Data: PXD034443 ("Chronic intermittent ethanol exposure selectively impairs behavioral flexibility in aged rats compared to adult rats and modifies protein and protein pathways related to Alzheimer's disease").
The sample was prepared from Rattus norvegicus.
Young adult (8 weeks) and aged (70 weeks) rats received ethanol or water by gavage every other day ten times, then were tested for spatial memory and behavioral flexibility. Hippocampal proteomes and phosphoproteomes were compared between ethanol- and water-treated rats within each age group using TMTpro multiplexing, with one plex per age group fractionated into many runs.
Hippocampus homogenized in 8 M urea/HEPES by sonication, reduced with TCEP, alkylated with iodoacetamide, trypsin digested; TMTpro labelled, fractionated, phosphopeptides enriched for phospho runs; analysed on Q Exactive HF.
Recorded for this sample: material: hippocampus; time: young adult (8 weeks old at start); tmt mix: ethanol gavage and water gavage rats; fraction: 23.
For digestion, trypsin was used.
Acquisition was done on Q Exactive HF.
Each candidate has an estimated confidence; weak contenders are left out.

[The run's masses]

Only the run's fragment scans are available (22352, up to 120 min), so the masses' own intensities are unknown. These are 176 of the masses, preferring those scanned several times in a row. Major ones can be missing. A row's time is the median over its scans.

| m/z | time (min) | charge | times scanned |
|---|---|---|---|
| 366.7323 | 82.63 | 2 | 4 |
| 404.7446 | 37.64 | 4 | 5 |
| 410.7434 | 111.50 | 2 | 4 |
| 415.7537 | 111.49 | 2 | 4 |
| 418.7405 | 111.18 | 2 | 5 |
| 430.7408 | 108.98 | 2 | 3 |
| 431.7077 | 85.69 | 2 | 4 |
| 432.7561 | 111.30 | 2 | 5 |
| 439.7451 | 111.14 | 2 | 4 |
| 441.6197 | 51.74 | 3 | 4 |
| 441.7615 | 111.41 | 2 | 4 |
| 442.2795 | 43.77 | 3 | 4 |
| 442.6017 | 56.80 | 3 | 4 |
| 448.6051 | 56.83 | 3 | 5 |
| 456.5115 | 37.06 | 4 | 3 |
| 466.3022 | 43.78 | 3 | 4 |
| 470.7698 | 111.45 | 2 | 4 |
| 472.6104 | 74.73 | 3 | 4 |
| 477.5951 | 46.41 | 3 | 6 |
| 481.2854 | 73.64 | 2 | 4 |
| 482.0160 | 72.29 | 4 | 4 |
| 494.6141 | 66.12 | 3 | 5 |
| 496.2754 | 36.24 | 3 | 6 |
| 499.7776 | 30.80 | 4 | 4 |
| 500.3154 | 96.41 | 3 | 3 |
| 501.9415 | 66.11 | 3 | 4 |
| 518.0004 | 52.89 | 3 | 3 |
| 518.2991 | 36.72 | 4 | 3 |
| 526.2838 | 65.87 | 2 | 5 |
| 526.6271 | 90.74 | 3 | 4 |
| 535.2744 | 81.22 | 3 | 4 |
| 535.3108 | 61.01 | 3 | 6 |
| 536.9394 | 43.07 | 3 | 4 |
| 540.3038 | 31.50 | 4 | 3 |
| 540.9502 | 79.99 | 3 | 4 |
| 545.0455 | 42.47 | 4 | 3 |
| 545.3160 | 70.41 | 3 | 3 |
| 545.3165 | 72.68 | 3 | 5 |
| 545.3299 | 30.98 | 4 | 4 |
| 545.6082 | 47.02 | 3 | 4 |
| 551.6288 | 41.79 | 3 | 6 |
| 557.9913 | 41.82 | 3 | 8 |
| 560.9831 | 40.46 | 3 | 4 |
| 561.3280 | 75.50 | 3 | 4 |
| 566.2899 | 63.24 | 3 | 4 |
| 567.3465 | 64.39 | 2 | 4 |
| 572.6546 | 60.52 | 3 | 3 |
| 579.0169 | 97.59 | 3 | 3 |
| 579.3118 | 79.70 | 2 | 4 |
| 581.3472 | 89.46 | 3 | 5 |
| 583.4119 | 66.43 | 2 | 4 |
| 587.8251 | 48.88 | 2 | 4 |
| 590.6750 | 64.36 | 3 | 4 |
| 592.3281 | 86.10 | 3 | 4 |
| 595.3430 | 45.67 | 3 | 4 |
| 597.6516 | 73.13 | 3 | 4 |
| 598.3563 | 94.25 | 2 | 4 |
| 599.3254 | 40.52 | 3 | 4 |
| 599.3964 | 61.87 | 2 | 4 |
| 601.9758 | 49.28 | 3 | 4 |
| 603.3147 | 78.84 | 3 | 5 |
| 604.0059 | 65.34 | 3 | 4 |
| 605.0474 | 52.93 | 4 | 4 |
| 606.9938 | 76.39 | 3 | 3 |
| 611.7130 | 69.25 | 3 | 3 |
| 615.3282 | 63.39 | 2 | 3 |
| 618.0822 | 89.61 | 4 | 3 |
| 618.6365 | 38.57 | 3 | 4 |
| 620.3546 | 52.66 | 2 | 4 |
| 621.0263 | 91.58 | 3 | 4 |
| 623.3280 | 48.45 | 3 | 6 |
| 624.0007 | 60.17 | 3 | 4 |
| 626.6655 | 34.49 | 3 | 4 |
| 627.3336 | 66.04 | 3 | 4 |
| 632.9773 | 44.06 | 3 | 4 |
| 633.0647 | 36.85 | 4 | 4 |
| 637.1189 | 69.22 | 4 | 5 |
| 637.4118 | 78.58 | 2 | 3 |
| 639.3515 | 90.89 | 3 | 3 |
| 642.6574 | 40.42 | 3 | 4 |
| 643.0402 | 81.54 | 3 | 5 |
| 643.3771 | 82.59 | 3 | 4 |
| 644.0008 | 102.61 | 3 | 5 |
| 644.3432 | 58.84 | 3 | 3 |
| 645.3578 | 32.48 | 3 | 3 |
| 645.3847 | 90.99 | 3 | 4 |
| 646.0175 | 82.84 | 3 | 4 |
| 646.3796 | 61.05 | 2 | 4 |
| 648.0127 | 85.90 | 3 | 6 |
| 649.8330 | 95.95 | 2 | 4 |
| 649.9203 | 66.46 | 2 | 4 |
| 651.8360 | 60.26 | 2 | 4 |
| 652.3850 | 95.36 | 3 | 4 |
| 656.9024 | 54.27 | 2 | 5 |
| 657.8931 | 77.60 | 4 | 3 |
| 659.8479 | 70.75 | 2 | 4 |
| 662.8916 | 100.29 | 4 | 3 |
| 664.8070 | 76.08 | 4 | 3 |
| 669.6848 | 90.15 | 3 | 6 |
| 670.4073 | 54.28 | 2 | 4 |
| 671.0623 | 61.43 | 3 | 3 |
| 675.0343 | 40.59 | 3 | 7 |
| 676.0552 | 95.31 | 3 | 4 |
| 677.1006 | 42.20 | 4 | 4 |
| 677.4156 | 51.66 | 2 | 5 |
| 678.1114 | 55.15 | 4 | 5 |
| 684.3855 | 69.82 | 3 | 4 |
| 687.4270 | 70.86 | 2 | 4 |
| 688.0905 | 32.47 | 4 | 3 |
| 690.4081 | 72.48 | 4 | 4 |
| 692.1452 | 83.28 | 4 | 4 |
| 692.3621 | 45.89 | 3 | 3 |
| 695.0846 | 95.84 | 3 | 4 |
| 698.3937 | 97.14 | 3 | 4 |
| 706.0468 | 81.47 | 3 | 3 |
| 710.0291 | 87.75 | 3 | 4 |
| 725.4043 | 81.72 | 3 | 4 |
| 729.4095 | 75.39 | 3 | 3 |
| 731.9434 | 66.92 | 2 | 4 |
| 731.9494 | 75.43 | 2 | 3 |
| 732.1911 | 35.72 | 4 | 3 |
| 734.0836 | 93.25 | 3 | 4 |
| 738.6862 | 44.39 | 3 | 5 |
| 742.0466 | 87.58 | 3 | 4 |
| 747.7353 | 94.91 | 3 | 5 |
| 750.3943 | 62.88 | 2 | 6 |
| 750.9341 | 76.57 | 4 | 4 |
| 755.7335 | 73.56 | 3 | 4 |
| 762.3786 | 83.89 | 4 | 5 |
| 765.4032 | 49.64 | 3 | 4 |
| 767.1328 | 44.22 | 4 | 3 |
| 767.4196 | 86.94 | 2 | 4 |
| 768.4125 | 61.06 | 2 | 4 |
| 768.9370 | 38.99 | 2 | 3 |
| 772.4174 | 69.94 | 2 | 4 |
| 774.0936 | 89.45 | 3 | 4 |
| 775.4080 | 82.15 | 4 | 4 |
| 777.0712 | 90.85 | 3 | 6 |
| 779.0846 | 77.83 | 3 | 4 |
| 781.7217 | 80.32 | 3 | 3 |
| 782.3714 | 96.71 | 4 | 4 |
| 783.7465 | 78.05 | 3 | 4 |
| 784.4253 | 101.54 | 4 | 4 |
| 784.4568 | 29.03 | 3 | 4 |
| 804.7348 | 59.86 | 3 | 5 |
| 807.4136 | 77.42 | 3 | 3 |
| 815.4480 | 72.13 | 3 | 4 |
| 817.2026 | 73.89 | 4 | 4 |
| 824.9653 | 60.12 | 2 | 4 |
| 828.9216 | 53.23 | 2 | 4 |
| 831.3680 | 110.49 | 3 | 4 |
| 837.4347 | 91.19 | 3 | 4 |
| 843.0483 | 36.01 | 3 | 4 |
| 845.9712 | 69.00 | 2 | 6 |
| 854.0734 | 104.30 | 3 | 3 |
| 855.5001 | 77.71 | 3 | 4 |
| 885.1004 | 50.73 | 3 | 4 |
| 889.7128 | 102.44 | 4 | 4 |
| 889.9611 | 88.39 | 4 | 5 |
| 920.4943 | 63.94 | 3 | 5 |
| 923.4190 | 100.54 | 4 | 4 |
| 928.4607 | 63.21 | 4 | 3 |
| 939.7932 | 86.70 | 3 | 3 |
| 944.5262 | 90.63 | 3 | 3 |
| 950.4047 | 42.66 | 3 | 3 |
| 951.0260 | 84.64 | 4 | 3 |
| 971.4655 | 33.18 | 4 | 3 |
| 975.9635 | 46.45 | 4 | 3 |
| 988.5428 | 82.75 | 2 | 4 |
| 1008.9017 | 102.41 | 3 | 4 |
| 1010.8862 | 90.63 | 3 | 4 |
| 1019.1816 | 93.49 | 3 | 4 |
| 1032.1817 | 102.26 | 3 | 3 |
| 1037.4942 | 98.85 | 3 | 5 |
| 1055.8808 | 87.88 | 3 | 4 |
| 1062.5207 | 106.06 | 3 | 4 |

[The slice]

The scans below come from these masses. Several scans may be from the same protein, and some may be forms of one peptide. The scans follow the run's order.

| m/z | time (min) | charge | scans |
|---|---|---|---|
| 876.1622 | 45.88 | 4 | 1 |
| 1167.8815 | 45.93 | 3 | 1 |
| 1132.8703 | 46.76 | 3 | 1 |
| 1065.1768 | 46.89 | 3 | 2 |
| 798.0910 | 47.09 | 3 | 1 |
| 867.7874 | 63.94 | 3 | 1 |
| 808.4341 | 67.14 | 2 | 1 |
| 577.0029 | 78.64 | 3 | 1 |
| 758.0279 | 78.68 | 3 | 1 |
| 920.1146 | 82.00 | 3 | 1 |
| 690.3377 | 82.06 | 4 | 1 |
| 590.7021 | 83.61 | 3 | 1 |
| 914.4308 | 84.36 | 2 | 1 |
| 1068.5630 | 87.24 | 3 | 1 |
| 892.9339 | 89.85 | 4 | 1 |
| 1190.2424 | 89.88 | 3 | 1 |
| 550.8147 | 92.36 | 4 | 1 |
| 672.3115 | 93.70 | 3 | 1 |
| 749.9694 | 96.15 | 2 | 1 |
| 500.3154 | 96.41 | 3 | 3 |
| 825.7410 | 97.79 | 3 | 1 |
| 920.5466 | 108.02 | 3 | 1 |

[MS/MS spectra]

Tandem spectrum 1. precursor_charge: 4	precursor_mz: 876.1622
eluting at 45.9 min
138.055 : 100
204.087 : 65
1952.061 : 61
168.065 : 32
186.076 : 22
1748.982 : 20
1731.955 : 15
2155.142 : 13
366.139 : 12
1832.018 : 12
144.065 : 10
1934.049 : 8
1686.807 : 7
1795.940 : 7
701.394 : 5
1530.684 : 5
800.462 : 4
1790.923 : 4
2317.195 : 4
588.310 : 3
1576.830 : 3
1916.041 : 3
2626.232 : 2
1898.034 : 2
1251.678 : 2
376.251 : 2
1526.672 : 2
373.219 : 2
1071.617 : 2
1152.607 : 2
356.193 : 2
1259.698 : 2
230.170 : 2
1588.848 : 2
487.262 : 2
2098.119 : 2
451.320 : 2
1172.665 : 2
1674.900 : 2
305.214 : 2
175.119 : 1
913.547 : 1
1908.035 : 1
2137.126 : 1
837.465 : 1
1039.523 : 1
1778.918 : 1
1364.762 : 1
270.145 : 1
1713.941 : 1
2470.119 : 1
Peptide call: [TMTpro]-ANSTGTLVITNPTR, glycosylated (about 1753 Da of glycan, composition uncertain) (90%)
Fragment ions:
- y1, 175.119
- y3, 373.219
- y4, 487.262
- y5, 588.310
- y6, 701.394
- y7, 800.462
- y8, 913.547
- y10, 1071.617
- y11, 1172.665
- y12, 1259.698
- b1, 376.251
- y3-NH3, 356.193
- HexNAc fragment oxonium, 138.055
- HexNAc fragment oxonium, 144.065
- HexNAc-2H2O oxonium, 168.065
- HexNAc-H2O oxonium, 186.076
- HexNAc oxonium, 204.087
- HexHexNAc oxonium, 366.139
- Y0, 1748.982
- Y1, 1952.061
- Y1+Fuc, 2098.119
- Y2, 2155.142
- Y3, 2317.195
- intact tag, 305.214

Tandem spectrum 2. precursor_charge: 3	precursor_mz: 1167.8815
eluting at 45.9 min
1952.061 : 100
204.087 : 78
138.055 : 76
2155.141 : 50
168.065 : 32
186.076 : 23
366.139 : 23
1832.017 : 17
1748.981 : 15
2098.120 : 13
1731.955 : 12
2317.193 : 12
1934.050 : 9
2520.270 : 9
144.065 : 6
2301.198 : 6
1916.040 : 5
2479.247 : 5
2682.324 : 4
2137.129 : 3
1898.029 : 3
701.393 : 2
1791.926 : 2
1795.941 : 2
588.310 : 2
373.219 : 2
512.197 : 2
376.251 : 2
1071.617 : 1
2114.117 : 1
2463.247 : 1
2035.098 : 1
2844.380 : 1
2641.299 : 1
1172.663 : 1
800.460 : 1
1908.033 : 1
Peptide call: [TMTpro]-ANSTGTLVITNPTR, glycosylated (about 1753 Da of glycan, composition uncertain) (90%)
Fragment ions:
- y3, 373.219
- y5, 588.310
- y6, 701.393
- y7, 800.460
- y10, 1071.617
- y11, 1172.663
- b1, 376.251
- HexNAc fragment oxonium, 138.055
- HexNAc fragment oxonium, 144.065
- HexNAc-2H2O oxonium, 168.065
- HexNAc-H2O oxonium, 186.076
- HexNAc oxonium, 204.087
- HexHexNAc oxonium, 366.139
- HexHexNAcFuc oxonium, 512.197
- Y0, 1748.981
- Y1, 1952.061
- Y1+Fuc, 2098.120
- Y2, 2155.141
- Y2+Fuc, 2301.198
- Y3, 2317.193
- Y4, 2479.247
- Y5, 2641.299

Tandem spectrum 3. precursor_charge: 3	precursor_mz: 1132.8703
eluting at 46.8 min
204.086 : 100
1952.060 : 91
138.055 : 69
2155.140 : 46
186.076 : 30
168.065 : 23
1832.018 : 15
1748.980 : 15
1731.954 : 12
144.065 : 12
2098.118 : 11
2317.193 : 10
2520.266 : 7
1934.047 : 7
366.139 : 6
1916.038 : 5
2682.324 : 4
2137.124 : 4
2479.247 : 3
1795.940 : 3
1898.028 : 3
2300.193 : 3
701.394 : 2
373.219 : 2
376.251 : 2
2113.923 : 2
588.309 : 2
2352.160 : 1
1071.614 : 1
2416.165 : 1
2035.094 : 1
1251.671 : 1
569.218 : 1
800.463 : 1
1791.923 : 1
Peptide call: [TMTpro]-AN[Glycan:HexNAc5Hex3Fuc1]STGTLVITNPTR (90%)
Fragment ions:
- y3, 373.219
- y5, 588.309
- y6, 701.394
- y7, 800.463
- y10, 1071.614
- b1, 376.251
- HexNAc fragment oxonium, 138.055
- HexNAc fragment oxonium, 144.065
- HexNAc-2H2O oxonium, 168.065
- HexNAc-H2O oxonium, 186.076
- HexNAc oxonium, 204.086
- HexHexNAc oxonium, 366.139
- Y0, 1748.980
- Y1, 1952.060
- Y1+Fuc, 2098.118
- Y2, 2155.140
- Y3, 2317.193
- Y4, 2479.247

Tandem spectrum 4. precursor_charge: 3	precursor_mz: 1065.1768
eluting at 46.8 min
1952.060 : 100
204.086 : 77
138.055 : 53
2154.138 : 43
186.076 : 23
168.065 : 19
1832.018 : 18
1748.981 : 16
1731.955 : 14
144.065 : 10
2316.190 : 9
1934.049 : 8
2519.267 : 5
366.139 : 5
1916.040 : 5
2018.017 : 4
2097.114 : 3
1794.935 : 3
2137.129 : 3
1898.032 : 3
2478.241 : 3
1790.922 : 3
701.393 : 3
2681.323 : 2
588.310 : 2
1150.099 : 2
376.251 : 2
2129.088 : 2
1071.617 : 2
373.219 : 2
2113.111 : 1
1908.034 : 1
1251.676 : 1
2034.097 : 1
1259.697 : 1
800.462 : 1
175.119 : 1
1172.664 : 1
Peptide call: [TMTpro]-AN[Glycan:HexNAc4Hex3Fuc1]STGTLVITNPTR (90%)
Fragment ions:
- y1, 175.119
- y3, 373.219
- y5, 588.310
- y6, 701.393
- y7, 800.462
- y10, 1071.617
- y11, 1172.664
- y12, 1259.697
- b1, 376.251
- HexNAc fragment oxonium, 138.055
- HexNAc fragment oxonium, 144.065
- HexNAc-2H2O oxonium, 168.065
- HexNAc-H2O oxonium, 186.076
- HexNAc oxonium, 204.086
- HexHexNAc oxonium, 366.139
- Y0, 1748.981
- Y1, 1952.060

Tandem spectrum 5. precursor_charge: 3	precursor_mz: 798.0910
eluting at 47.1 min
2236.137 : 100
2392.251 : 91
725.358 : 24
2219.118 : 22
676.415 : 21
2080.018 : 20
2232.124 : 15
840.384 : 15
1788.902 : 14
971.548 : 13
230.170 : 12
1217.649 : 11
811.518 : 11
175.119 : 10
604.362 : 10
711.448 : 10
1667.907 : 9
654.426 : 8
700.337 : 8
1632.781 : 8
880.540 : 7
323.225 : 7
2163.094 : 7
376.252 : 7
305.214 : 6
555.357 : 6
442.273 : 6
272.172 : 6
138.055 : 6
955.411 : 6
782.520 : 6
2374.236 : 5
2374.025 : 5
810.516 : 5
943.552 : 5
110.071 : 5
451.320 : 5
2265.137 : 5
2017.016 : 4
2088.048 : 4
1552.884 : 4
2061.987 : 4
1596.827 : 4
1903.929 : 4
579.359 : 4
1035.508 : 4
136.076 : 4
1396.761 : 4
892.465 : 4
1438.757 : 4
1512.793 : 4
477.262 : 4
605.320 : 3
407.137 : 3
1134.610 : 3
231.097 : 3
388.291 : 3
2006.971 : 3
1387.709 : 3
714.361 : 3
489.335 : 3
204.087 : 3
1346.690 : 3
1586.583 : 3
Peptide call: [TMTpro]-AIDSSNLK[TMTpro]DDYSTAQR (99%)
Fragment ions:
- y1, 175.119
- y6, 725.358
- y7, 840.384
- y8, 955.411
- y9, 1387.709
- y13, 1788.902
- y14, 1903.929
- y15, 2017.016
- b1, 376.252
- b2, 489.335
- b3, 604.362
- b6, 892.465
- b9, 1552.884
- b10, 1667.907
- y11-H2O, 1596.827
- prec, 2392.251
- imm Y, 136.076
- intact tag, 305.214

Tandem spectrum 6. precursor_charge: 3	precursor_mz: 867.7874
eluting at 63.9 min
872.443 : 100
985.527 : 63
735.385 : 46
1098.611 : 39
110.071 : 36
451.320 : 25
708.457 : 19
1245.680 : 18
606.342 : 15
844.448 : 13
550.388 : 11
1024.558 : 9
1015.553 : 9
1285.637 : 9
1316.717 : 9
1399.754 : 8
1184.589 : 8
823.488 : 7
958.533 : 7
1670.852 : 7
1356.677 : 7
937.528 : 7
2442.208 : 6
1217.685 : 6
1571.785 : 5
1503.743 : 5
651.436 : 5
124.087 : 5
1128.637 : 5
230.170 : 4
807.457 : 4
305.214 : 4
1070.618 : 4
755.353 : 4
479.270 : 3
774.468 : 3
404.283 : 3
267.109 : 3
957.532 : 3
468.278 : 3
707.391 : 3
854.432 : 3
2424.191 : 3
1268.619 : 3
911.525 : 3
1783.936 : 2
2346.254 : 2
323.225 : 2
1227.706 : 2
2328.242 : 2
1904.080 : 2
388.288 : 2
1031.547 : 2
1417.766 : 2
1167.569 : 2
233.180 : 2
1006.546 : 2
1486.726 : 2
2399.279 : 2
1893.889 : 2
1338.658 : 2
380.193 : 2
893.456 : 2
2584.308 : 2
Peptide call: [TMTpro]-VSDEHLLFATC[Carbamidomethyl]SNDGTVK[TMTpro] (99%)
Fragment ions:
- y1, 451.320
- y2, 550.388
- y3, 651.436
- y4, 708.457
- y5, 823.488
- y6, 937.528
- y7, 1024.558
- y8, 1184.589
- y9, 1285.637
- y10, 1356.677
- y11, 1503.743
- b1, 404.283
- b3, 606.342
- b4, 735.385
- b5, 872.443
- b6, 985.527
- b7, 1098.611
- b8, 1245.680
- b9, 1316.717
- b10, 1417.766
- b14, 1893.889
- y7-H2O, 1006.546
- y8-NH3, 1167.569
- y9-NH3, 1268.619
- y10-H2O, 1338.658
- y11-NH3, 1486.726
- b5-H2O, 854.432
- b10-H2O, 1399.754
- a4, 707.391
- a5, 844.448
- a6, 957.532
- a7, 1070.618
- a8, 1217.685
- internal EH, 267.109
- internal EHL, 380.193
- imm H, 110.071
- intact tag, 305.214

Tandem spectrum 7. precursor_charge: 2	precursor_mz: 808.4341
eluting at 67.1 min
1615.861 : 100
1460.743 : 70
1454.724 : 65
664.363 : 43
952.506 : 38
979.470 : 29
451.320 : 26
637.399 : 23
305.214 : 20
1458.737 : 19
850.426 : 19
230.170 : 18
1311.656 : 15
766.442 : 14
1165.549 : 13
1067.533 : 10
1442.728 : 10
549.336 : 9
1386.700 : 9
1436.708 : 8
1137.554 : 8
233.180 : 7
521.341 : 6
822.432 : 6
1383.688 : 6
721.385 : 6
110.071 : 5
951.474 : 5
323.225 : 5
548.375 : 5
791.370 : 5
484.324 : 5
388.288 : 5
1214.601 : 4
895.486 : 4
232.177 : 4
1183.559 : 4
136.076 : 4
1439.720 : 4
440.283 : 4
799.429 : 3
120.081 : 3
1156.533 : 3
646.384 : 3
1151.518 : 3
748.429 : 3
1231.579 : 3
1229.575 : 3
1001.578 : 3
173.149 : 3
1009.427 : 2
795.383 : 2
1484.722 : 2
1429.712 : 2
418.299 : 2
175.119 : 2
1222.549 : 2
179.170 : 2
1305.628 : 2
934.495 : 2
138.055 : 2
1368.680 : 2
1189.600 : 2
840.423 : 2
Peptide call: [TMTpro]-PFDGEEWK[TMTpro] (99%)
Fragment ions:
- y1, 451.320
- y2, 637.399
- y3, 766.442
- y4, 895.486
- y5, 952.506
- y6, 1067.533
- y7, 1214.601
- b2, 549.336
- b3, 664.363
- b4, 721.385
- b5, 850.426
- b6, 979.470
- b7, 1165.549
- y3-H2O, 748.429
- y5-H2O, 934.495
- a2, 521.341
- a5, 822.432
- a6, 951.474
- a7, 1137.554
- prec-H2O²⁺, 799.429
- prec, 1615.861
- imm F, 120.081
- intact tag, 305.214

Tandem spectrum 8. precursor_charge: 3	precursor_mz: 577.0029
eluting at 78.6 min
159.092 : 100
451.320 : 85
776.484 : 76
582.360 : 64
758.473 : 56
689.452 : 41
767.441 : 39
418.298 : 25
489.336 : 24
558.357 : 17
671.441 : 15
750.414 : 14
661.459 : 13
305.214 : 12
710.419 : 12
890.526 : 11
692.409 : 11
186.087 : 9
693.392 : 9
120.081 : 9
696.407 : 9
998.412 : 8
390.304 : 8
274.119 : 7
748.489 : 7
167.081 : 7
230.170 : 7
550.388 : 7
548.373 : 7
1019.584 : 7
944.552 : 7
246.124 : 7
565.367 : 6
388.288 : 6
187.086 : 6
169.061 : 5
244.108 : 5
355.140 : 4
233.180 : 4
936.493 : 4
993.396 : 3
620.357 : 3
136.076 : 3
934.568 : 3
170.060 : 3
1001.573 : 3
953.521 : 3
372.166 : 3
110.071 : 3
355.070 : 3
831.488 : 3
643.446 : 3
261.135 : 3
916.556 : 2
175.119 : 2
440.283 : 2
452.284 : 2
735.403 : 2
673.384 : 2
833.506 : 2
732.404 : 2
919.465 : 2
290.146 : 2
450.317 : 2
Peptide call: [TMTpro]-IASLSWGQMK[TMTpro] (99%)
Fragment ions:
- y1, 451.320
- y2, 582.360
- y3, 710.419
- y4, 767.441
- y5, 953.521
- b1, 418.298
- b2, 489.336
- b4, 689.452
- b5, 776.484
- b7, 1019.584
- y3-H2O, 692.409
- y3-NH3, 693.392
- y4-NH3, 750.414
- y5-NH3, 936.493
- b3-H2O, 558.357
- b4-H2O, 671.441
- b5-H2O, 758.473
- b6-H2O, 944.552
- b7-H2O, 1001.573
- a1, 390.304
- a3, 548.373
- a4, 661.459
- a5, 748.489
- internal GQ, 186.087
- internal WG, 244.108
- internal SW-CO, 246.124
- internal SW, 274.119
- internal WGQ, 372.166
- imm W, 159.092
- intact tag, 305.214

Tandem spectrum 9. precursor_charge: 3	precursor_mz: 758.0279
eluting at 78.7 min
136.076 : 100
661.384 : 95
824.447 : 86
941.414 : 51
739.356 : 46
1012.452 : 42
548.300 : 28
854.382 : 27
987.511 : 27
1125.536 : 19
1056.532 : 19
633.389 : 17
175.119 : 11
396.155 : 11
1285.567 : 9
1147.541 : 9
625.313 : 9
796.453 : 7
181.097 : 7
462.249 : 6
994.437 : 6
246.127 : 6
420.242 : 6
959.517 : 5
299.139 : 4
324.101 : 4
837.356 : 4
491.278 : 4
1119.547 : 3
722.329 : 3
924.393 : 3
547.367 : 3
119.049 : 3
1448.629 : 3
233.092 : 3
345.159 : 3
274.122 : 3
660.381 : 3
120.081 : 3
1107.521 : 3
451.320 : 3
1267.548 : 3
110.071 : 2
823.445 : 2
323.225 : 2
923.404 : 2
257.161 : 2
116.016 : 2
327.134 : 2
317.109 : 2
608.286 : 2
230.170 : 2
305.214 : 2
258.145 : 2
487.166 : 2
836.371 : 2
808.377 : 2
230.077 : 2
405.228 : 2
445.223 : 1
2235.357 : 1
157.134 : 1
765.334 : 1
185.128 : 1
Peptide call: [TMTpro]-DAGIYYC[Carbamidomethyl]LASN[Deamidated]NYGMVR (99%)
Fragment ions:
- y1, 175.119
- y3, 405.228
- y4, 462.249
- y5, 625.313
- y6, 739.356
- y7, 854.382
- y8, 941.414
- y9, 1012.452
- y10, 1125.536
- y11, 1285.567
- y12, 1448.629
- b1, 420.242
- b2, 491.278
- b3, 548.300
- b4, 661.384
- b5, 824.447
- b6, 987.511
- b7, 1147.541
- y2-NH3, 257.161
- y4-NH3, 445.223
- y5-NH3, 608.286
- y6-NH3, 722.329
- y7-NH3, 837.356
- y8-H2O, 923.404
- y8-NH3, 924.393
- y9-H2O, 994.437
- y10-H2O, 1107.521
- y11-H2O, 1267.548
- a4, 633.389
- a5, 796.453
- a6, 959.517
- a7, 1119.547
- internal LA-CO, 157.134
- internal LA, 185.128
- internal N[Deamidated]N, 230.077
- internal C[Carbamidomethyl]L-CO, 246.127
- internal C[Carbamidomethyl]L, 274.122
- internal YY-CO, 299.139
- internal SN[Deamidated]N, 317.109
- internal YC[Carbamidomethyl], 324.101
- internal YY, 327.134
- internal C[Carbamidomethyl]LA, 345.159
- internal YYC[Carbamidomethyl], 487.166
- imm Y, 136.076
- intact tag, 305.214

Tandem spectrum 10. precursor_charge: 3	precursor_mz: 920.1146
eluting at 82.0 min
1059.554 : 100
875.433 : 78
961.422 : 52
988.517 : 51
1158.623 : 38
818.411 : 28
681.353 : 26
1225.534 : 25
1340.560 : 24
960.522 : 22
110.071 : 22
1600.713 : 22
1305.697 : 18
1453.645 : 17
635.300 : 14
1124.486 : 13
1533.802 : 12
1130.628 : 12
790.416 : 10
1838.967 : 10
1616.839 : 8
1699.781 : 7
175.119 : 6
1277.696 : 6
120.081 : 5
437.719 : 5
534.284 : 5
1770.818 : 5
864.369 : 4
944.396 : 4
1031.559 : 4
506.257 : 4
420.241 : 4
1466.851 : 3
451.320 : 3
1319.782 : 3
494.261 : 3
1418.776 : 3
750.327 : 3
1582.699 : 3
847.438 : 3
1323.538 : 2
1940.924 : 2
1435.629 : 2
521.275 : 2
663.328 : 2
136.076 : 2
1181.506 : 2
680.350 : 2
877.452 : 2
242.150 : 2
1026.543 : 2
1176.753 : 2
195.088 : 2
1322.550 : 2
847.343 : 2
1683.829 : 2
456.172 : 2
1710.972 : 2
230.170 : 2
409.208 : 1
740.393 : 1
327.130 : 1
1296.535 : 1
Peptide call: [TMTpro]-DNFHGLAVFLDTYPNDETTER (99%)
Fragment ions:
- y1, 175.119
- y4, 506.257
- y5, 635.300
- y6, 750.327
- y7, 864.369
- y8, 961.422
- y9, 1124.486
- y10, 1225.534
- y11, 1340.560
- y12, 1453.645
- y13, 1600.713
- y14, 1699.781
- y15, 1770.818
- y17, 1940.924
- b1, 420.241
- b2, 534.284
- b3, 681.353
- b4, 818.411
- b5, 875.433
- b6, 988.517
- b7, 1059.554
- b8, 1158.623
- b9, 1305.697
- b10, 1418.776
- b11, 1533.802
- y7-NH3, 847.343
- y8-NH3, 944.396
- y11-H2O, 1322.550
- y11-NH3, 1323.538
- y12-H2O, 1435.629
- y13-H2O, 1582.699
- b7-H2O²⁺, 521.275
- b12-H2O, 1616.839
- a4, 790.416
- a5, 847.438
- a6, 960.522
- a7, 1031.559
- a8, 1130.628
- a9, 1277.696
- internal HG, 195.088
- internal GLA, 242.150
- internal PND, 327.130
- internal PNDE, 456.172
- imm H, 110.071
- imm F, 120.081
- imm Y, 136.076

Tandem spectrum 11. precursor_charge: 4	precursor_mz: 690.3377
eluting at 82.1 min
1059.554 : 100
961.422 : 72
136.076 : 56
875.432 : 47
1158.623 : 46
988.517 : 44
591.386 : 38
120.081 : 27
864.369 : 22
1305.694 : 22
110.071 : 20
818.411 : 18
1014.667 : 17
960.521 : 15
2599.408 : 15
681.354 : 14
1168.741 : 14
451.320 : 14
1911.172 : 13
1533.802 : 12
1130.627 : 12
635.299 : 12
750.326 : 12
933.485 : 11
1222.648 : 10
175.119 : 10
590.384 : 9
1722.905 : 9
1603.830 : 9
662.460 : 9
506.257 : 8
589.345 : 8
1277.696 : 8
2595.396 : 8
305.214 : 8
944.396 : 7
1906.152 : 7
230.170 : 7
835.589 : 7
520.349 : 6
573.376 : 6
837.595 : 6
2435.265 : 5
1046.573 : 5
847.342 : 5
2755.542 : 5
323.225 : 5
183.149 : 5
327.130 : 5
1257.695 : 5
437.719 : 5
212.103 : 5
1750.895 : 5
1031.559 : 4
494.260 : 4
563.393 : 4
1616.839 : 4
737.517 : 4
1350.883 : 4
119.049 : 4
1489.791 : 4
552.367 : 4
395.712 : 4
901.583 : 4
The same neutral mass as scan 10, in a different charge state and at about the same time. The peaks in common include scan 10's b9, b11, y1, y4, y5, y6, y7 and y8.
Peptide call: [TMTpro]-DNFHGLAVFLDTYPNDETTER (99%)
Fragment ions:
- y1, 175.119
- y4, 506.257
- y5, 635.299
- y6, 750.326
- y7, 864.369
- y8, 961.422
- b3, 681.354
- b4, 818.411
- b5, 875.432
- b6, 988.517
- b7, 1059.554
- b8, 1158.623
- b9, 1305.694
- b11, 1533.802
- y7-NH3, 847.342
- y8-NH3, 944.396
- b12-H2O, 1616.839
- a6, 960.521
- a7, 1031.559
- a8, 1130.627
- a9, 1277.696
- internal PN, 212.103
- internal PND, 327.130
- imm H, 110.071
- imm F, 120.081
- imm Y, 136.076
- intact tag, 305.214

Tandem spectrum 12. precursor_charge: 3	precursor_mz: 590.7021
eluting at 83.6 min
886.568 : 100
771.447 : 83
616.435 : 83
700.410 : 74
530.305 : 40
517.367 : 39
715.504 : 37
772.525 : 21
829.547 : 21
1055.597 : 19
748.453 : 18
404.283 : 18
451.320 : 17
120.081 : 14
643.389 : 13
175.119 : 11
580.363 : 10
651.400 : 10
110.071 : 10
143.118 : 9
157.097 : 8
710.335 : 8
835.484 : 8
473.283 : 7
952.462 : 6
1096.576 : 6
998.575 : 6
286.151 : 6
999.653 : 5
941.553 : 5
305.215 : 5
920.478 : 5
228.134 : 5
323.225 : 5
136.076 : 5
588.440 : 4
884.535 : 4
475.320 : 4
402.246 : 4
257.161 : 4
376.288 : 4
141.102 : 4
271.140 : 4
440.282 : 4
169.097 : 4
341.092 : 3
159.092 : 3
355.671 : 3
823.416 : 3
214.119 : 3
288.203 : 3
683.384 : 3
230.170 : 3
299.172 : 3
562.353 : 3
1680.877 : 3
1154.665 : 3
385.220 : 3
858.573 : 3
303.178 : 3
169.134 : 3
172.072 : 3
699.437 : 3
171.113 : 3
Peptide call: [TMTpro]-VLVVGGGIAGLGAVQR (99%)
Fragment ions:
- y1, 175.119
- y2, 303.178
- y3, 402.246
- y4, 473.283
- y5, 530.305
- y6, 643.389
- y7, 700.410
- y8, 771.447
- y9, 884.535
- y10, 941.553
- y11, 998.575
- y12, 1055.597
- y13, 1154.665
- b1, 404.283
- b2, 517.367
- b3, 616.435
- b4, 715.504
- b5, 772.525
- b6, 829.547
- b7, 886.568
- b8, 999.653
- y2-NH3, 286.151
- y3-NH3, 385.220
- y7-NH3, 683.384
- a1, 376.288
- a3, 588.440
- a7, 858.573
- internal GI-CO, 143.118
- internal VG, 157.097
- internal GI, 171.113
- internal GGG, 172.072
- internal VGG, 214.119
- internal VQ, 228.134
- internal VGGG, 271.140
- internal AVQ, 299.172
- intact tag, 305.215

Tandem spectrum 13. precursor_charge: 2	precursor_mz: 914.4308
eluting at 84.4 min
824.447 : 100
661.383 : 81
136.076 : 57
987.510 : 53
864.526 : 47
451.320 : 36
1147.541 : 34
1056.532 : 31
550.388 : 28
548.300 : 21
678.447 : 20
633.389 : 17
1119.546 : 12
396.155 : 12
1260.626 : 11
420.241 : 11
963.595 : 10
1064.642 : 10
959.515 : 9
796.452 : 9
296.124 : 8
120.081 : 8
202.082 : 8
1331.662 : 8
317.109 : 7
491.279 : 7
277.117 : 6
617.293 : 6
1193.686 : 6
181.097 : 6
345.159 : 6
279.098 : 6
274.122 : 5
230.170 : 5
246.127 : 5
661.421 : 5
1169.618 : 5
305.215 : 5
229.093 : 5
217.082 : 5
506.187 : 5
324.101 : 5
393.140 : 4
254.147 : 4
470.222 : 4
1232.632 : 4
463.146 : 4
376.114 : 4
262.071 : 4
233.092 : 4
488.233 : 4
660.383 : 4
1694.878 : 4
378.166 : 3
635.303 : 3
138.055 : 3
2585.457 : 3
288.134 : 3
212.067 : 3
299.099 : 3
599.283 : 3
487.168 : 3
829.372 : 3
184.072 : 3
Against scan 9, this peptide measures about 444.21 Da lighter. Recurring here: that scan's b1, b2, b3, b4, b5, b6 and b7.
Peptide call: [TMTpro]-DAGIYYC[Carbamidomethyl]LASNNY (99%)
Fragment ions:
- y2, 296.124
- b1, 420.241
- b2, 491.279
- b3, 548.300
- b4, 661.383
- b5, 824.447
- b6, 987.510
- b7, 1147.541
- b8, 1260.626
- b9, 1331.662
- y2-NH3, 279.098
- y3-NH3, 393.140
- a4, 633.389
- a5, 796.452
- a6, 959.515
- a7, 1119.546
- a8, 1232.632
- internal SN-H2O, 184.072
- internal SN, 202.082
- internal NN, 229.093
- internal C[Carbamidomethyl]L-CO, 246.127
- internal C[Carbamidomethyl]L, 274.122
- internal YC[Carbamidomethyl], 324.101
- internal C[Carbamidomethyl]LA, 345.159
- internal YYC[Carbamidomethyl], 487.168
- imm Y, 136.076
- intact tag, 305.215

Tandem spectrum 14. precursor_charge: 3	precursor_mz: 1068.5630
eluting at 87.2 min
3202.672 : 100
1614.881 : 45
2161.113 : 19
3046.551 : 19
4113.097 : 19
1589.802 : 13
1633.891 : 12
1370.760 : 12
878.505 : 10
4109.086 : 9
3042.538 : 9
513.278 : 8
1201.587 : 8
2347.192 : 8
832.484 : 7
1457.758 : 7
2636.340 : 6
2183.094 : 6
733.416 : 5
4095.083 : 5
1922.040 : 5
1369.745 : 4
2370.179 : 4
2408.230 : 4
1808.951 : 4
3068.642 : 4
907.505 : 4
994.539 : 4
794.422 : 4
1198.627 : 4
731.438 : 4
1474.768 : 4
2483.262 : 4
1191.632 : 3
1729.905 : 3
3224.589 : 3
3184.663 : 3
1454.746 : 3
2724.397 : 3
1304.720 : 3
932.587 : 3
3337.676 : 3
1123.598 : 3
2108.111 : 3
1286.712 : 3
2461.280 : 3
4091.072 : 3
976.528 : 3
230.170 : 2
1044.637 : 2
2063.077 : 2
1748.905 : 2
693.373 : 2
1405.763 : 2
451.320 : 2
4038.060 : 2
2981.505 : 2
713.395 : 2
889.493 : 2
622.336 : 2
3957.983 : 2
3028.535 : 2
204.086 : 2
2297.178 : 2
Peptide call: [TMTpro]-STEATLSFGYLDPFPPEDRPEVK[TMTpro] (99%)
Fragment ions:
- y1, 451.320
- y5, 932.587
- y9, 1370.760
- y11, 1614.881
- y12, 1729.905
- y15, 2063.077
- y17, 2297.178
- b3, 622.336
- b4, 693.373
- b5, 794.422
- b6, 907.505
- b7, 994.539
- b9, 1198.627
- b11, 1474.768
- b12, 1589.802
- b6-H2O, 889.493
- b7-H2O, 976.528
- b8-H2O, 1123.598

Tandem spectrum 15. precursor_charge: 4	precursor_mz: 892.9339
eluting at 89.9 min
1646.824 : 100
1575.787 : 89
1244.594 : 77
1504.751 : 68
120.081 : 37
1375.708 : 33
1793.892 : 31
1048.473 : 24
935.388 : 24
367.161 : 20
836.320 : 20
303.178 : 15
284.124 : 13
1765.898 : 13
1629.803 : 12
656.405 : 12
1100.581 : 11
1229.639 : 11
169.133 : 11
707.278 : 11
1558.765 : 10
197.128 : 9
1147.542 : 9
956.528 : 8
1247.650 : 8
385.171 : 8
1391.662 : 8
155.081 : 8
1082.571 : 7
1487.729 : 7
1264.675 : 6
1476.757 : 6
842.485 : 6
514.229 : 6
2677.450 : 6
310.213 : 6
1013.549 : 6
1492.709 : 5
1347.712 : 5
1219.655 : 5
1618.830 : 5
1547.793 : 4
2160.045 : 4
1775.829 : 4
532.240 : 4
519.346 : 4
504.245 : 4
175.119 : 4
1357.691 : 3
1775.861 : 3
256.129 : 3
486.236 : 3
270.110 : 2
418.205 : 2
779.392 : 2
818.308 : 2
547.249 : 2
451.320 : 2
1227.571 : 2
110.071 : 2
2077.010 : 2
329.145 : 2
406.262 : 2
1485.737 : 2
Peptide call: [TMTpro]-TIHWNGSFQEAAFPGETFPVLVEC[Carbamidomethyl]EDGAR (99%)
Fragment ions:
- y1, 175.119
- y3, 303.178
- y4, 418.205
- y5, 547.249
- y6, 707.278
- y7, 836.320
- y8, 935.388
- y9, 1048.473
- y10, 1147.542
- y11, 1244.594
- y12, 1391.662
- y13, 1492.709
- y16, 1775.829
- b1, 406.262
- b2, 519.346
- b3, 656.405
- b4, 842.485
- b5, 956.528
- b6, 1013.549
- b7, 1100.581
- b8, 1247.650
- b9, 1375.708
- b10, 1504.751
- b11, 1575.787
- b12, 1646.824
- b13, 1793.892
- b16, 2077.010
- y7-H2O, 818.308
- y11-NH3, 1227.571
- b7-H2O, 1082.571
- b8-H2O, 1229.639
- b9-H2O, 1357.691
- b10-NH3, 1487.729
- b11-NH3, 1558.765
- b11-H2O²⁺, 779.392
- b12-NH3, 1629.803
- b17-H2O, 2160.045
- a8, 1219.655
- a9, 1347.712
- a10, 1476.757
- a11, 1547.793
- a12, 1618.830
- a13, 1765.898
- internal PG, 155.081
- internal PV-CO, 169.133
- internal PV, 197.128
- internal PGE, 284.124
- internal PVL, 310.213
- internal QEA, 329.145
- internal PGET, 385.171
- internal PGETF, 532.240
- imm H, 110.071
- imm F, 120.081

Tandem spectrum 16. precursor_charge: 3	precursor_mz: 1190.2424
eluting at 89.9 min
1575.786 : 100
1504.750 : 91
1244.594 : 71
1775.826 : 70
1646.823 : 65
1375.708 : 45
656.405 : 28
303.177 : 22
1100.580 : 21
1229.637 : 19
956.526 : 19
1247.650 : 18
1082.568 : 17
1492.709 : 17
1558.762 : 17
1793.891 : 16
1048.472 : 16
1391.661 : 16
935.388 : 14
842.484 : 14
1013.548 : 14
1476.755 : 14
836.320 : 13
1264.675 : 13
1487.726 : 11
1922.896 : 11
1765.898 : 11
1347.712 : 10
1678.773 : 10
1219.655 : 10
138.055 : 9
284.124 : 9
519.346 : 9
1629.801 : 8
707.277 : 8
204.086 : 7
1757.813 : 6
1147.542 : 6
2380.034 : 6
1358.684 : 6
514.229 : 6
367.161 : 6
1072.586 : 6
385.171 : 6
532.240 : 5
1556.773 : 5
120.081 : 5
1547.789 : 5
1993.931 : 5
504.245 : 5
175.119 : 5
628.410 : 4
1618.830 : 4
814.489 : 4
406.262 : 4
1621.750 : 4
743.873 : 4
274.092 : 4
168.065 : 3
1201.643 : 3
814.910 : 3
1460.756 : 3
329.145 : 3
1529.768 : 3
The same neutral mass as scan 15, in a different charge state and at about the same time. The peaks in common include that scan's y7, y8, y9, y10, y11, y12, y13 and y16.
Peptide call: [TMTpro]-TIHWNGSFQEAAFPGETFPVLVEC[Carbamidomethyl]EDGAR (99%)
Fragment ions:
- y1, 175.119
- y3, 303.177
- y6, 707.277
- y7, 836.320
- y8, 935.388
- y9, 1048.472
- y10, 1147.542
- y11, 1244.594
- y12, 1391.661
- y13, 1492.709
- y14, 1621.750
- y15, 1678.773
- y16, 1775.826
- y17, 1922.896
- y18, 1993.931
- b1, 406.262
- b2, 519.346
- b3, 656.405
- b4, 842.484
- b5, 956.526
- b6, 1013.548
- b7, 1100.580
- b8, 1247.650
- b9, 1375.708
- b10, 1504.750
- b11, 1575.786
- b12, 1646.823
- b13, 1793.891
- y16-H2O, 1757.813
- b7-H2O, 1082.568
- b8-H2O, 1229.637
- b9-NH3, 1358.684
- b10-NH3, 1487.726
- b10-H2O²⁺, 743.873
- b11-NH3, 1558.762
- b12-NH3, 1629.801
- b12-H2O²⁺, 814.910
- a3, 628.410
- a4, 814.489
- a7, 1072.586
- a8, 1219.655
- a9, 1347.712
- a10, 1476.755
- a11, 1547.789
- a12, 1618.830
- a13, 1765.898
- internal PGE, 284.124
- internal QEA, 329.145
- internal PGET, 385.171
- internal PGETF, 532.240
- imm F, 120.081

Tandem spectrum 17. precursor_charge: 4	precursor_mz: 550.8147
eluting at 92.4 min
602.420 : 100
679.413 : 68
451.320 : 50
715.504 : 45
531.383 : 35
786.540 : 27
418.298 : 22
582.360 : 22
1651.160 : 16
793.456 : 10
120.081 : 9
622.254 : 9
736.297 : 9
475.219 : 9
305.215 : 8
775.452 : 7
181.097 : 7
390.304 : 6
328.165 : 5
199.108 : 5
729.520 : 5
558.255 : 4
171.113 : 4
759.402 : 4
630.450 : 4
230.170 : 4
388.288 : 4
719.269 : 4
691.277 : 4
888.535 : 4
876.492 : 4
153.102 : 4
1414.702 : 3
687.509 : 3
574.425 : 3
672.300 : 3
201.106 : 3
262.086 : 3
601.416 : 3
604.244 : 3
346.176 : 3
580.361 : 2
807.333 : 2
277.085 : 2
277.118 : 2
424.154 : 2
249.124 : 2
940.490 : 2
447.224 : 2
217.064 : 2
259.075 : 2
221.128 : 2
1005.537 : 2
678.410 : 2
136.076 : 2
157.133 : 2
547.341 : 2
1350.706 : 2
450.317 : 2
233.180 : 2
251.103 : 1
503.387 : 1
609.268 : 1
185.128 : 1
Peptide call: [TMTpro]-ILALAPTFEM[Oxidation]NPMK[TMTpro] (99%)
Fragment ions:
- y1, 451.320
- y2, 582.360
- y3, 679.413
- y4, 793.456
- y5, 940.490
- y9, 1414.702
- b1, 418.298
- b2, 531.383
- b3, 602.420
- b4, 715.504
- b5, 786.540
- y5-CH4SO, 876.492
- y6-CH4SO, 1005.537
- y9-CH4SO, 1350.706
- a1, 390.304
- a2, 503.387
- a3, 574.425
- a4, 687.509
- internal LA-CO, 157.133
- internal PT-CO, 171.113
- internal PT-H2O, 181.097
- internal LA, 185.128
- internal PT, 199.108
- internal TF-CO, 221.128
- internal TF, 249.124
- internal EM[Oxidation]-H2O, 259.075
- internal M[Oxidation]N, 262.086
- internal EM[Oxidation], 277.085
- internal FE, 277.118
- internal PTF-H2O, 328.165
- internal PTF, 346.176
- internal FEM[Oxidation], 424.154
- internal PTFE, 475.219
- internal PTFEM[Oxidation], 622.254
- internal PTFEM[Oxidation]N, 736.297
- imm F, 120.081
- intact tag, 305.215

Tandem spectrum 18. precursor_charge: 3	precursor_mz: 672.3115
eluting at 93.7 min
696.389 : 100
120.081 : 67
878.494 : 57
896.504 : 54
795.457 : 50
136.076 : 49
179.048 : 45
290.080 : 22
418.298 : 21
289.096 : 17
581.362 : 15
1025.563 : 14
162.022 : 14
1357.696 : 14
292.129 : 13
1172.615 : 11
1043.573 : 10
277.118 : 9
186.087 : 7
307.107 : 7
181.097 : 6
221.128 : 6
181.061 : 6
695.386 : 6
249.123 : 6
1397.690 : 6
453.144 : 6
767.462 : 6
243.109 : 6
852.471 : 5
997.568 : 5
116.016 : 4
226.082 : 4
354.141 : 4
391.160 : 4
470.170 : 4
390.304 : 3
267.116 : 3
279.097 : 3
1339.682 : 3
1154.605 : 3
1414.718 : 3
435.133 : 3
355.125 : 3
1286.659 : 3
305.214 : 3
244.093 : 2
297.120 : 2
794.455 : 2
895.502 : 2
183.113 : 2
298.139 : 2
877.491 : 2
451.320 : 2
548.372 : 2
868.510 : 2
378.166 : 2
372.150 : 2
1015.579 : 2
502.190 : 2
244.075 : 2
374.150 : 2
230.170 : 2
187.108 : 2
Peptide call: [TMTpro]-LYDVTFENAGMYQC[Carbamidomethyl] (99%)
Fragment ions:
- y1, 179.048
- y2, 307.107
- y3, 470.170
- b1, 418.298
- b2, 581.362
- b3, 696.389
- b4, 795.457
- b5, 896.504
- b6, 1043.573
- b7, 1172.615
- b8, 1286.659
- b9, 1357.696
- b10, 1414.718
- y2-H2O, 289.096
- y2-NH3, 290.080
- y3-NH3, 453.144
- b5-H2O, 878.494
- b6-H2O, 1025.563
- b7-H2O, 1154.605
- b9-H2O, 1339.682
- b10-NH3, 1397.690
- a1, 390.304
- a4, 767.462
- a5, 868.510
- a6, 1015.579
- internal NA, 186.087
- internal TF-CO, 221.128
- internal EN-H2O, 226.082
- internal NAG, 243.109
- internal EN, 244.093
- internal TF, 249.123
- internal FE, 277.118
- internal YD, 279.097
- internal YQ, 292.129
- internal ENAG, 372.150
- internal NAGM, 374.150
- internal YDV, 378.166
- internal FEN, 391.160
- imm F, 120.081
- imm Y, 136.076
- intact tag, 305.214

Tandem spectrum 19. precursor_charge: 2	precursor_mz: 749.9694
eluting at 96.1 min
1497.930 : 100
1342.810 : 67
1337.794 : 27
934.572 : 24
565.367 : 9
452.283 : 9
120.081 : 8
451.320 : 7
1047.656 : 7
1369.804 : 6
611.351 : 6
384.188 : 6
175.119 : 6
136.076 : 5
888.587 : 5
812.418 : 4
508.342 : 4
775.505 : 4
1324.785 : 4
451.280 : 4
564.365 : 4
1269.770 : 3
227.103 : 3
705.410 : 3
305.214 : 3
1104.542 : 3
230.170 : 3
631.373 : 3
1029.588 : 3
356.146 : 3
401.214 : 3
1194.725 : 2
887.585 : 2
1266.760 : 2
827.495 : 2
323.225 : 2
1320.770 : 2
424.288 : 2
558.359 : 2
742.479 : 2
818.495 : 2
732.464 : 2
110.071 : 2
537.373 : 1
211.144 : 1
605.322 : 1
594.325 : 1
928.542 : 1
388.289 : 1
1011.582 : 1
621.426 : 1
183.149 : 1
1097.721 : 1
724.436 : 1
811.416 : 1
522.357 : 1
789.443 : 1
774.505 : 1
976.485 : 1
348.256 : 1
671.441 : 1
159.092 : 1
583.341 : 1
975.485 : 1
Peptide call: [TMTpro]-FIPLIPIPER (99%)
Fragment ions:
- y1, 175.119
- y3, 401.214
- y5, 611.351
- y6, 724.436
- y8, 934.572
- y9, 1047.656
- b1, 452.283
- b2, 565.367
- b4, 775.505
- b5, 888.587
- y3-NH3, 384.188
- y5-NH3, 594.325
- a1, 424.288
- a2, 537.373
- imm F, 120.081
- intact tag, 305.214

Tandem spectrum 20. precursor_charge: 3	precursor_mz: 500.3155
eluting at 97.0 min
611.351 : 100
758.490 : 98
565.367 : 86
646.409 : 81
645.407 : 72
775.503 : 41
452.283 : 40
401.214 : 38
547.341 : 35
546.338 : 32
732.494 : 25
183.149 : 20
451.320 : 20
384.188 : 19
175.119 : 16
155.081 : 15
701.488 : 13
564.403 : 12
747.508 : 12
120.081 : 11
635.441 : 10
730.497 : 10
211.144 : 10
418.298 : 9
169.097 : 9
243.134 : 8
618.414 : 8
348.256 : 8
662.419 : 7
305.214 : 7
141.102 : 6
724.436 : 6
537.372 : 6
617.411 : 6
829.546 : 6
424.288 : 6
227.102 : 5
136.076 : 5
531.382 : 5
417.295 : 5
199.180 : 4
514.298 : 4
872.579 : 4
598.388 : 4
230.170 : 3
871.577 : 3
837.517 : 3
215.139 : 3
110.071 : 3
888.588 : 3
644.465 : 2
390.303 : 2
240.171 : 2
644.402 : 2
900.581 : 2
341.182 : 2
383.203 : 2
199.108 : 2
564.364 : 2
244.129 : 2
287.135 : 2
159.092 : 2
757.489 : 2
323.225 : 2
The same neutral mass as scan 19, in a different charge state. Shared peaks include that scan's b1, b2, b4, b5, y1, y3, y5 and y6.
Peptide call: [TMTpro]-FIPLIPIPER (99%)
Fragment ions:
- y1, 175.119
- y3, 401.214
- y4, 514.298
- y5, 611.351
- y6, 724.436
- y7, 837.517
- b1, 452.283
- b2, 565.367
- b3, 662.419
- b4, 775.503
- b5, 888.588
- y2-NH3, 287.135
- y3-H2O, 383.203
- y3-NH3, 384.188
- b4-H2O, 757.489
- a1, 424.288
- a2, 537.372
- a4, 747.508
- imm F, 120.081
- intact tag, 305.214

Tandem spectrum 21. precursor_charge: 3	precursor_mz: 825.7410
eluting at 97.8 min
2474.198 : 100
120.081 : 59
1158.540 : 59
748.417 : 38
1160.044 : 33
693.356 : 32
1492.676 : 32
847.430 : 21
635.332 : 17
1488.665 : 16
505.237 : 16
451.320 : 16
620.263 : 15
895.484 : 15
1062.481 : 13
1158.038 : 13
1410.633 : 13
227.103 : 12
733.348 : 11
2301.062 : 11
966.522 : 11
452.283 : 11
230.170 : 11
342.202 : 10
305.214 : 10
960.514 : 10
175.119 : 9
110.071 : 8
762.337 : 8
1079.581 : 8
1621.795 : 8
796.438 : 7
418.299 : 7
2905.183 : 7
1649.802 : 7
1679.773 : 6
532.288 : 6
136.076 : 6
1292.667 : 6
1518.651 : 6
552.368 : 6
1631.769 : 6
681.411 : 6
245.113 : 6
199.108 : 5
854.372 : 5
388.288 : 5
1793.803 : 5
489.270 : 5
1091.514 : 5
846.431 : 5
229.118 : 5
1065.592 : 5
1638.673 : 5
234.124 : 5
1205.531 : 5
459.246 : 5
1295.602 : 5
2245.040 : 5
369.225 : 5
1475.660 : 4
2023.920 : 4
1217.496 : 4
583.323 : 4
Peptide call: [TMTpro]-FMQDPMEIFVDDETK[TMTpro] and a sodium ion in place of a proton (+21.982 Da), position not fixed by the fragments (75%); else none of these (25%)
Fragment ions:
- y1, 451.320
- y2, 552.368
- y3, 681.411
- y4, 796.438
- y14, 2023.920
- b1, 452.283
- b2, 583.323
- b7, 1205.531
- b11, 1679.773
- imm F, 120.081
- intact tag, 305.214

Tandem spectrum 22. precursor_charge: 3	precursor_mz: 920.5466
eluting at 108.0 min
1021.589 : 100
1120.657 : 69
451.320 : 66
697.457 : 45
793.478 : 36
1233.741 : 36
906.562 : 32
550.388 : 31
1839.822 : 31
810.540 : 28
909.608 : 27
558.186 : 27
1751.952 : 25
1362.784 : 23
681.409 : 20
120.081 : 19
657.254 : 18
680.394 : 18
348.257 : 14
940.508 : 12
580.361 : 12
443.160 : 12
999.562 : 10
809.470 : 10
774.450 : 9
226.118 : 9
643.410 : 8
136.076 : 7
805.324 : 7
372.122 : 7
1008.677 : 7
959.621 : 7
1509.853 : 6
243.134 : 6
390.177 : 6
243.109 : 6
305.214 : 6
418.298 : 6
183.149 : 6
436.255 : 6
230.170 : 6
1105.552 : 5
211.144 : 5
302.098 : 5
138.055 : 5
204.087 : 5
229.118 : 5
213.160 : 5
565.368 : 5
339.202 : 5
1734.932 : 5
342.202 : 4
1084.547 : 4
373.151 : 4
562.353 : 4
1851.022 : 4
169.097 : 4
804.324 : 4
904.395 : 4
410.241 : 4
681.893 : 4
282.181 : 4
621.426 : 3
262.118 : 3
Peptide call: [TMTpro]-LFDLLDVLEFNQVVIFVK[TMTpro] (99%)
Fragment ions:
- y1, 451.320
- y2, 550.388
- y3, 697.457
- y4, 810.540
- y5, 909.608
- y6, 1008.677
- b1, 418.298
- b2, 565.368
- b3, 680.394
- b4, 793.478
- b5, 906.562
- b6, 1021.589
- b7, 1120.657
- b8, 1233.741
- b9, 1362.784
- b10, 1509.853
- b12, 1751.952
- b13, 1851.022
- b12-NH3, 1734.932
- internal VL, 213.160
- internal DL, 229.118
- internal NQ, 243.109
- internal LE, 243.134
- internal FN, 262.118
- internal DLL, 342.202
- internal FNQ, 390.177
- imm F, 120.081
- intact tag, 305.214

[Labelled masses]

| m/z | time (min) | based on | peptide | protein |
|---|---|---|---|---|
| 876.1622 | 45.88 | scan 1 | [TMTpro]-ANSTGTLVITNPTR with an N-glycan of about 1753 Da, composition not settled | Cntn1 |
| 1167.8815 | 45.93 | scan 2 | [TMTpro]-ANSTGTLVITNPTR plus an N-glycan near 1753 Da; its composition is open | Cntn1 |
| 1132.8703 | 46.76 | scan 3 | [TMTpro]-AN[Glycan:HexNAc5Hex3Fuc1]STGTLVITNPTR | Cntn1 |
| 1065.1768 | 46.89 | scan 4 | [TMTpro]-AN[Glycan:HexNAc4Hex3Fuc1]STGTLVITNPTR | Cntn1 |
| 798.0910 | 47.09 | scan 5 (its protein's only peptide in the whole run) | [TMTpro]-AIDSSNLK[TMTpro]DDYSTAQR | Pcid2 (rests on one peptide) |
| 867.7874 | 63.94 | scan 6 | [TMTpro]-VSDEHLLFATC[Carbamidomethyl]SNDGTVK[TMTpro] | Pik3r4 |
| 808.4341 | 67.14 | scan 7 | [TMTpro]-PFDGEEWK[TMTpro] | Cntn1 |
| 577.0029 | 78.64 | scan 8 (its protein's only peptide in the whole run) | [TMTpro]-IASLSWGQMK[TMTpro] | Aamdc (rests on one peptide) |
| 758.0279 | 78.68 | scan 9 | [TMTpro]-DAGIYYC[Carbamidomethyl]LASN[Deamidated]NYGMVR | Cntn1 |
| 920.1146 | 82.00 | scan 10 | [TMTpro]-DNFHGLAVFLDTYPNDETTER | Lman2 |
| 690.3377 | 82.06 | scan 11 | [TMTpro]-DNFHGLAVFLDTYPNDETTER | Lman2 |
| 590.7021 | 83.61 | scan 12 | [TMTpro]-VLVVGGGIAGLGAVQR | Paox |
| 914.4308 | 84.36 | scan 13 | [TMTpro]-DAGIYYC[Carbamidomethyl]LASNNY | Cntn1 |
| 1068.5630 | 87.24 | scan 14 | [TMTpro]-STEATLSFGYLDPFPPEDRPEVK[TMTpro] | Cntn1 |
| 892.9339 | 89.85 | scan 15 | [TMTpro]-TIHWNGSFQEAAFPGETFPVLVEC[Carbamidomethyl]EDGAR | Paox |
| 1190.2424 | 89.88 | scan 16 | [TMTpro]-TIHWNGSFQEAAFPGETFPVLVEC[Carbamidomethyl]EDGAR | Paox |
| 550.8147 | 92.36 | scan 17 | [TMTpro]-ILALAPTFEM[Oxidation]NPMK[TMTpro] | Cntn1 |
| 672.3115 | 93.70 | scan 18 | [TMTpro]-LYDVTFENAGMYQC[Carbamidomethyl] | Cntn1 |
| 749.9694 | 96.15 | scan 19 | [TMTpro]-FIPLIPIPER | Cntn1 |
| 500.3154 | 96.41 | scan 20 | [TMTpro]-FIPLIPIPER | Cntn1 |
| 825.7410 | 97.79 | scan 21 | [TMTpro]-FMQDPMEIFVDDETK[TMTpro], carrying a sodium ion in place of a proton (+21.982 Da) at an undetermined site (uncertain) | Ddx39b, if the peptide is right |
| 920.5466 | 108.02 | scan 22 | [TMTpro]-LFDLLDVLEFNQVVIFVK[TMTpro] | Ddx39b (or a close relative) |

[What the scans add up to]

- Scans 1, 2, 3, 4, 7, 9, 13, 14, 17, 18, 19 and 20: 8 peptides of Contactin-1 (Cntn1, Q63198). These scans cover residues 108-147, 226-235, 378-391, 408-421, 493-506 and 750-757 of its 1021 residues.
- Scans 12, 15 and 16: 2 peptides of Polyamine oxidase (Paox, A0A8I6AEP5). These scans cover residues 69-84 and 302-330 of its 564 residues.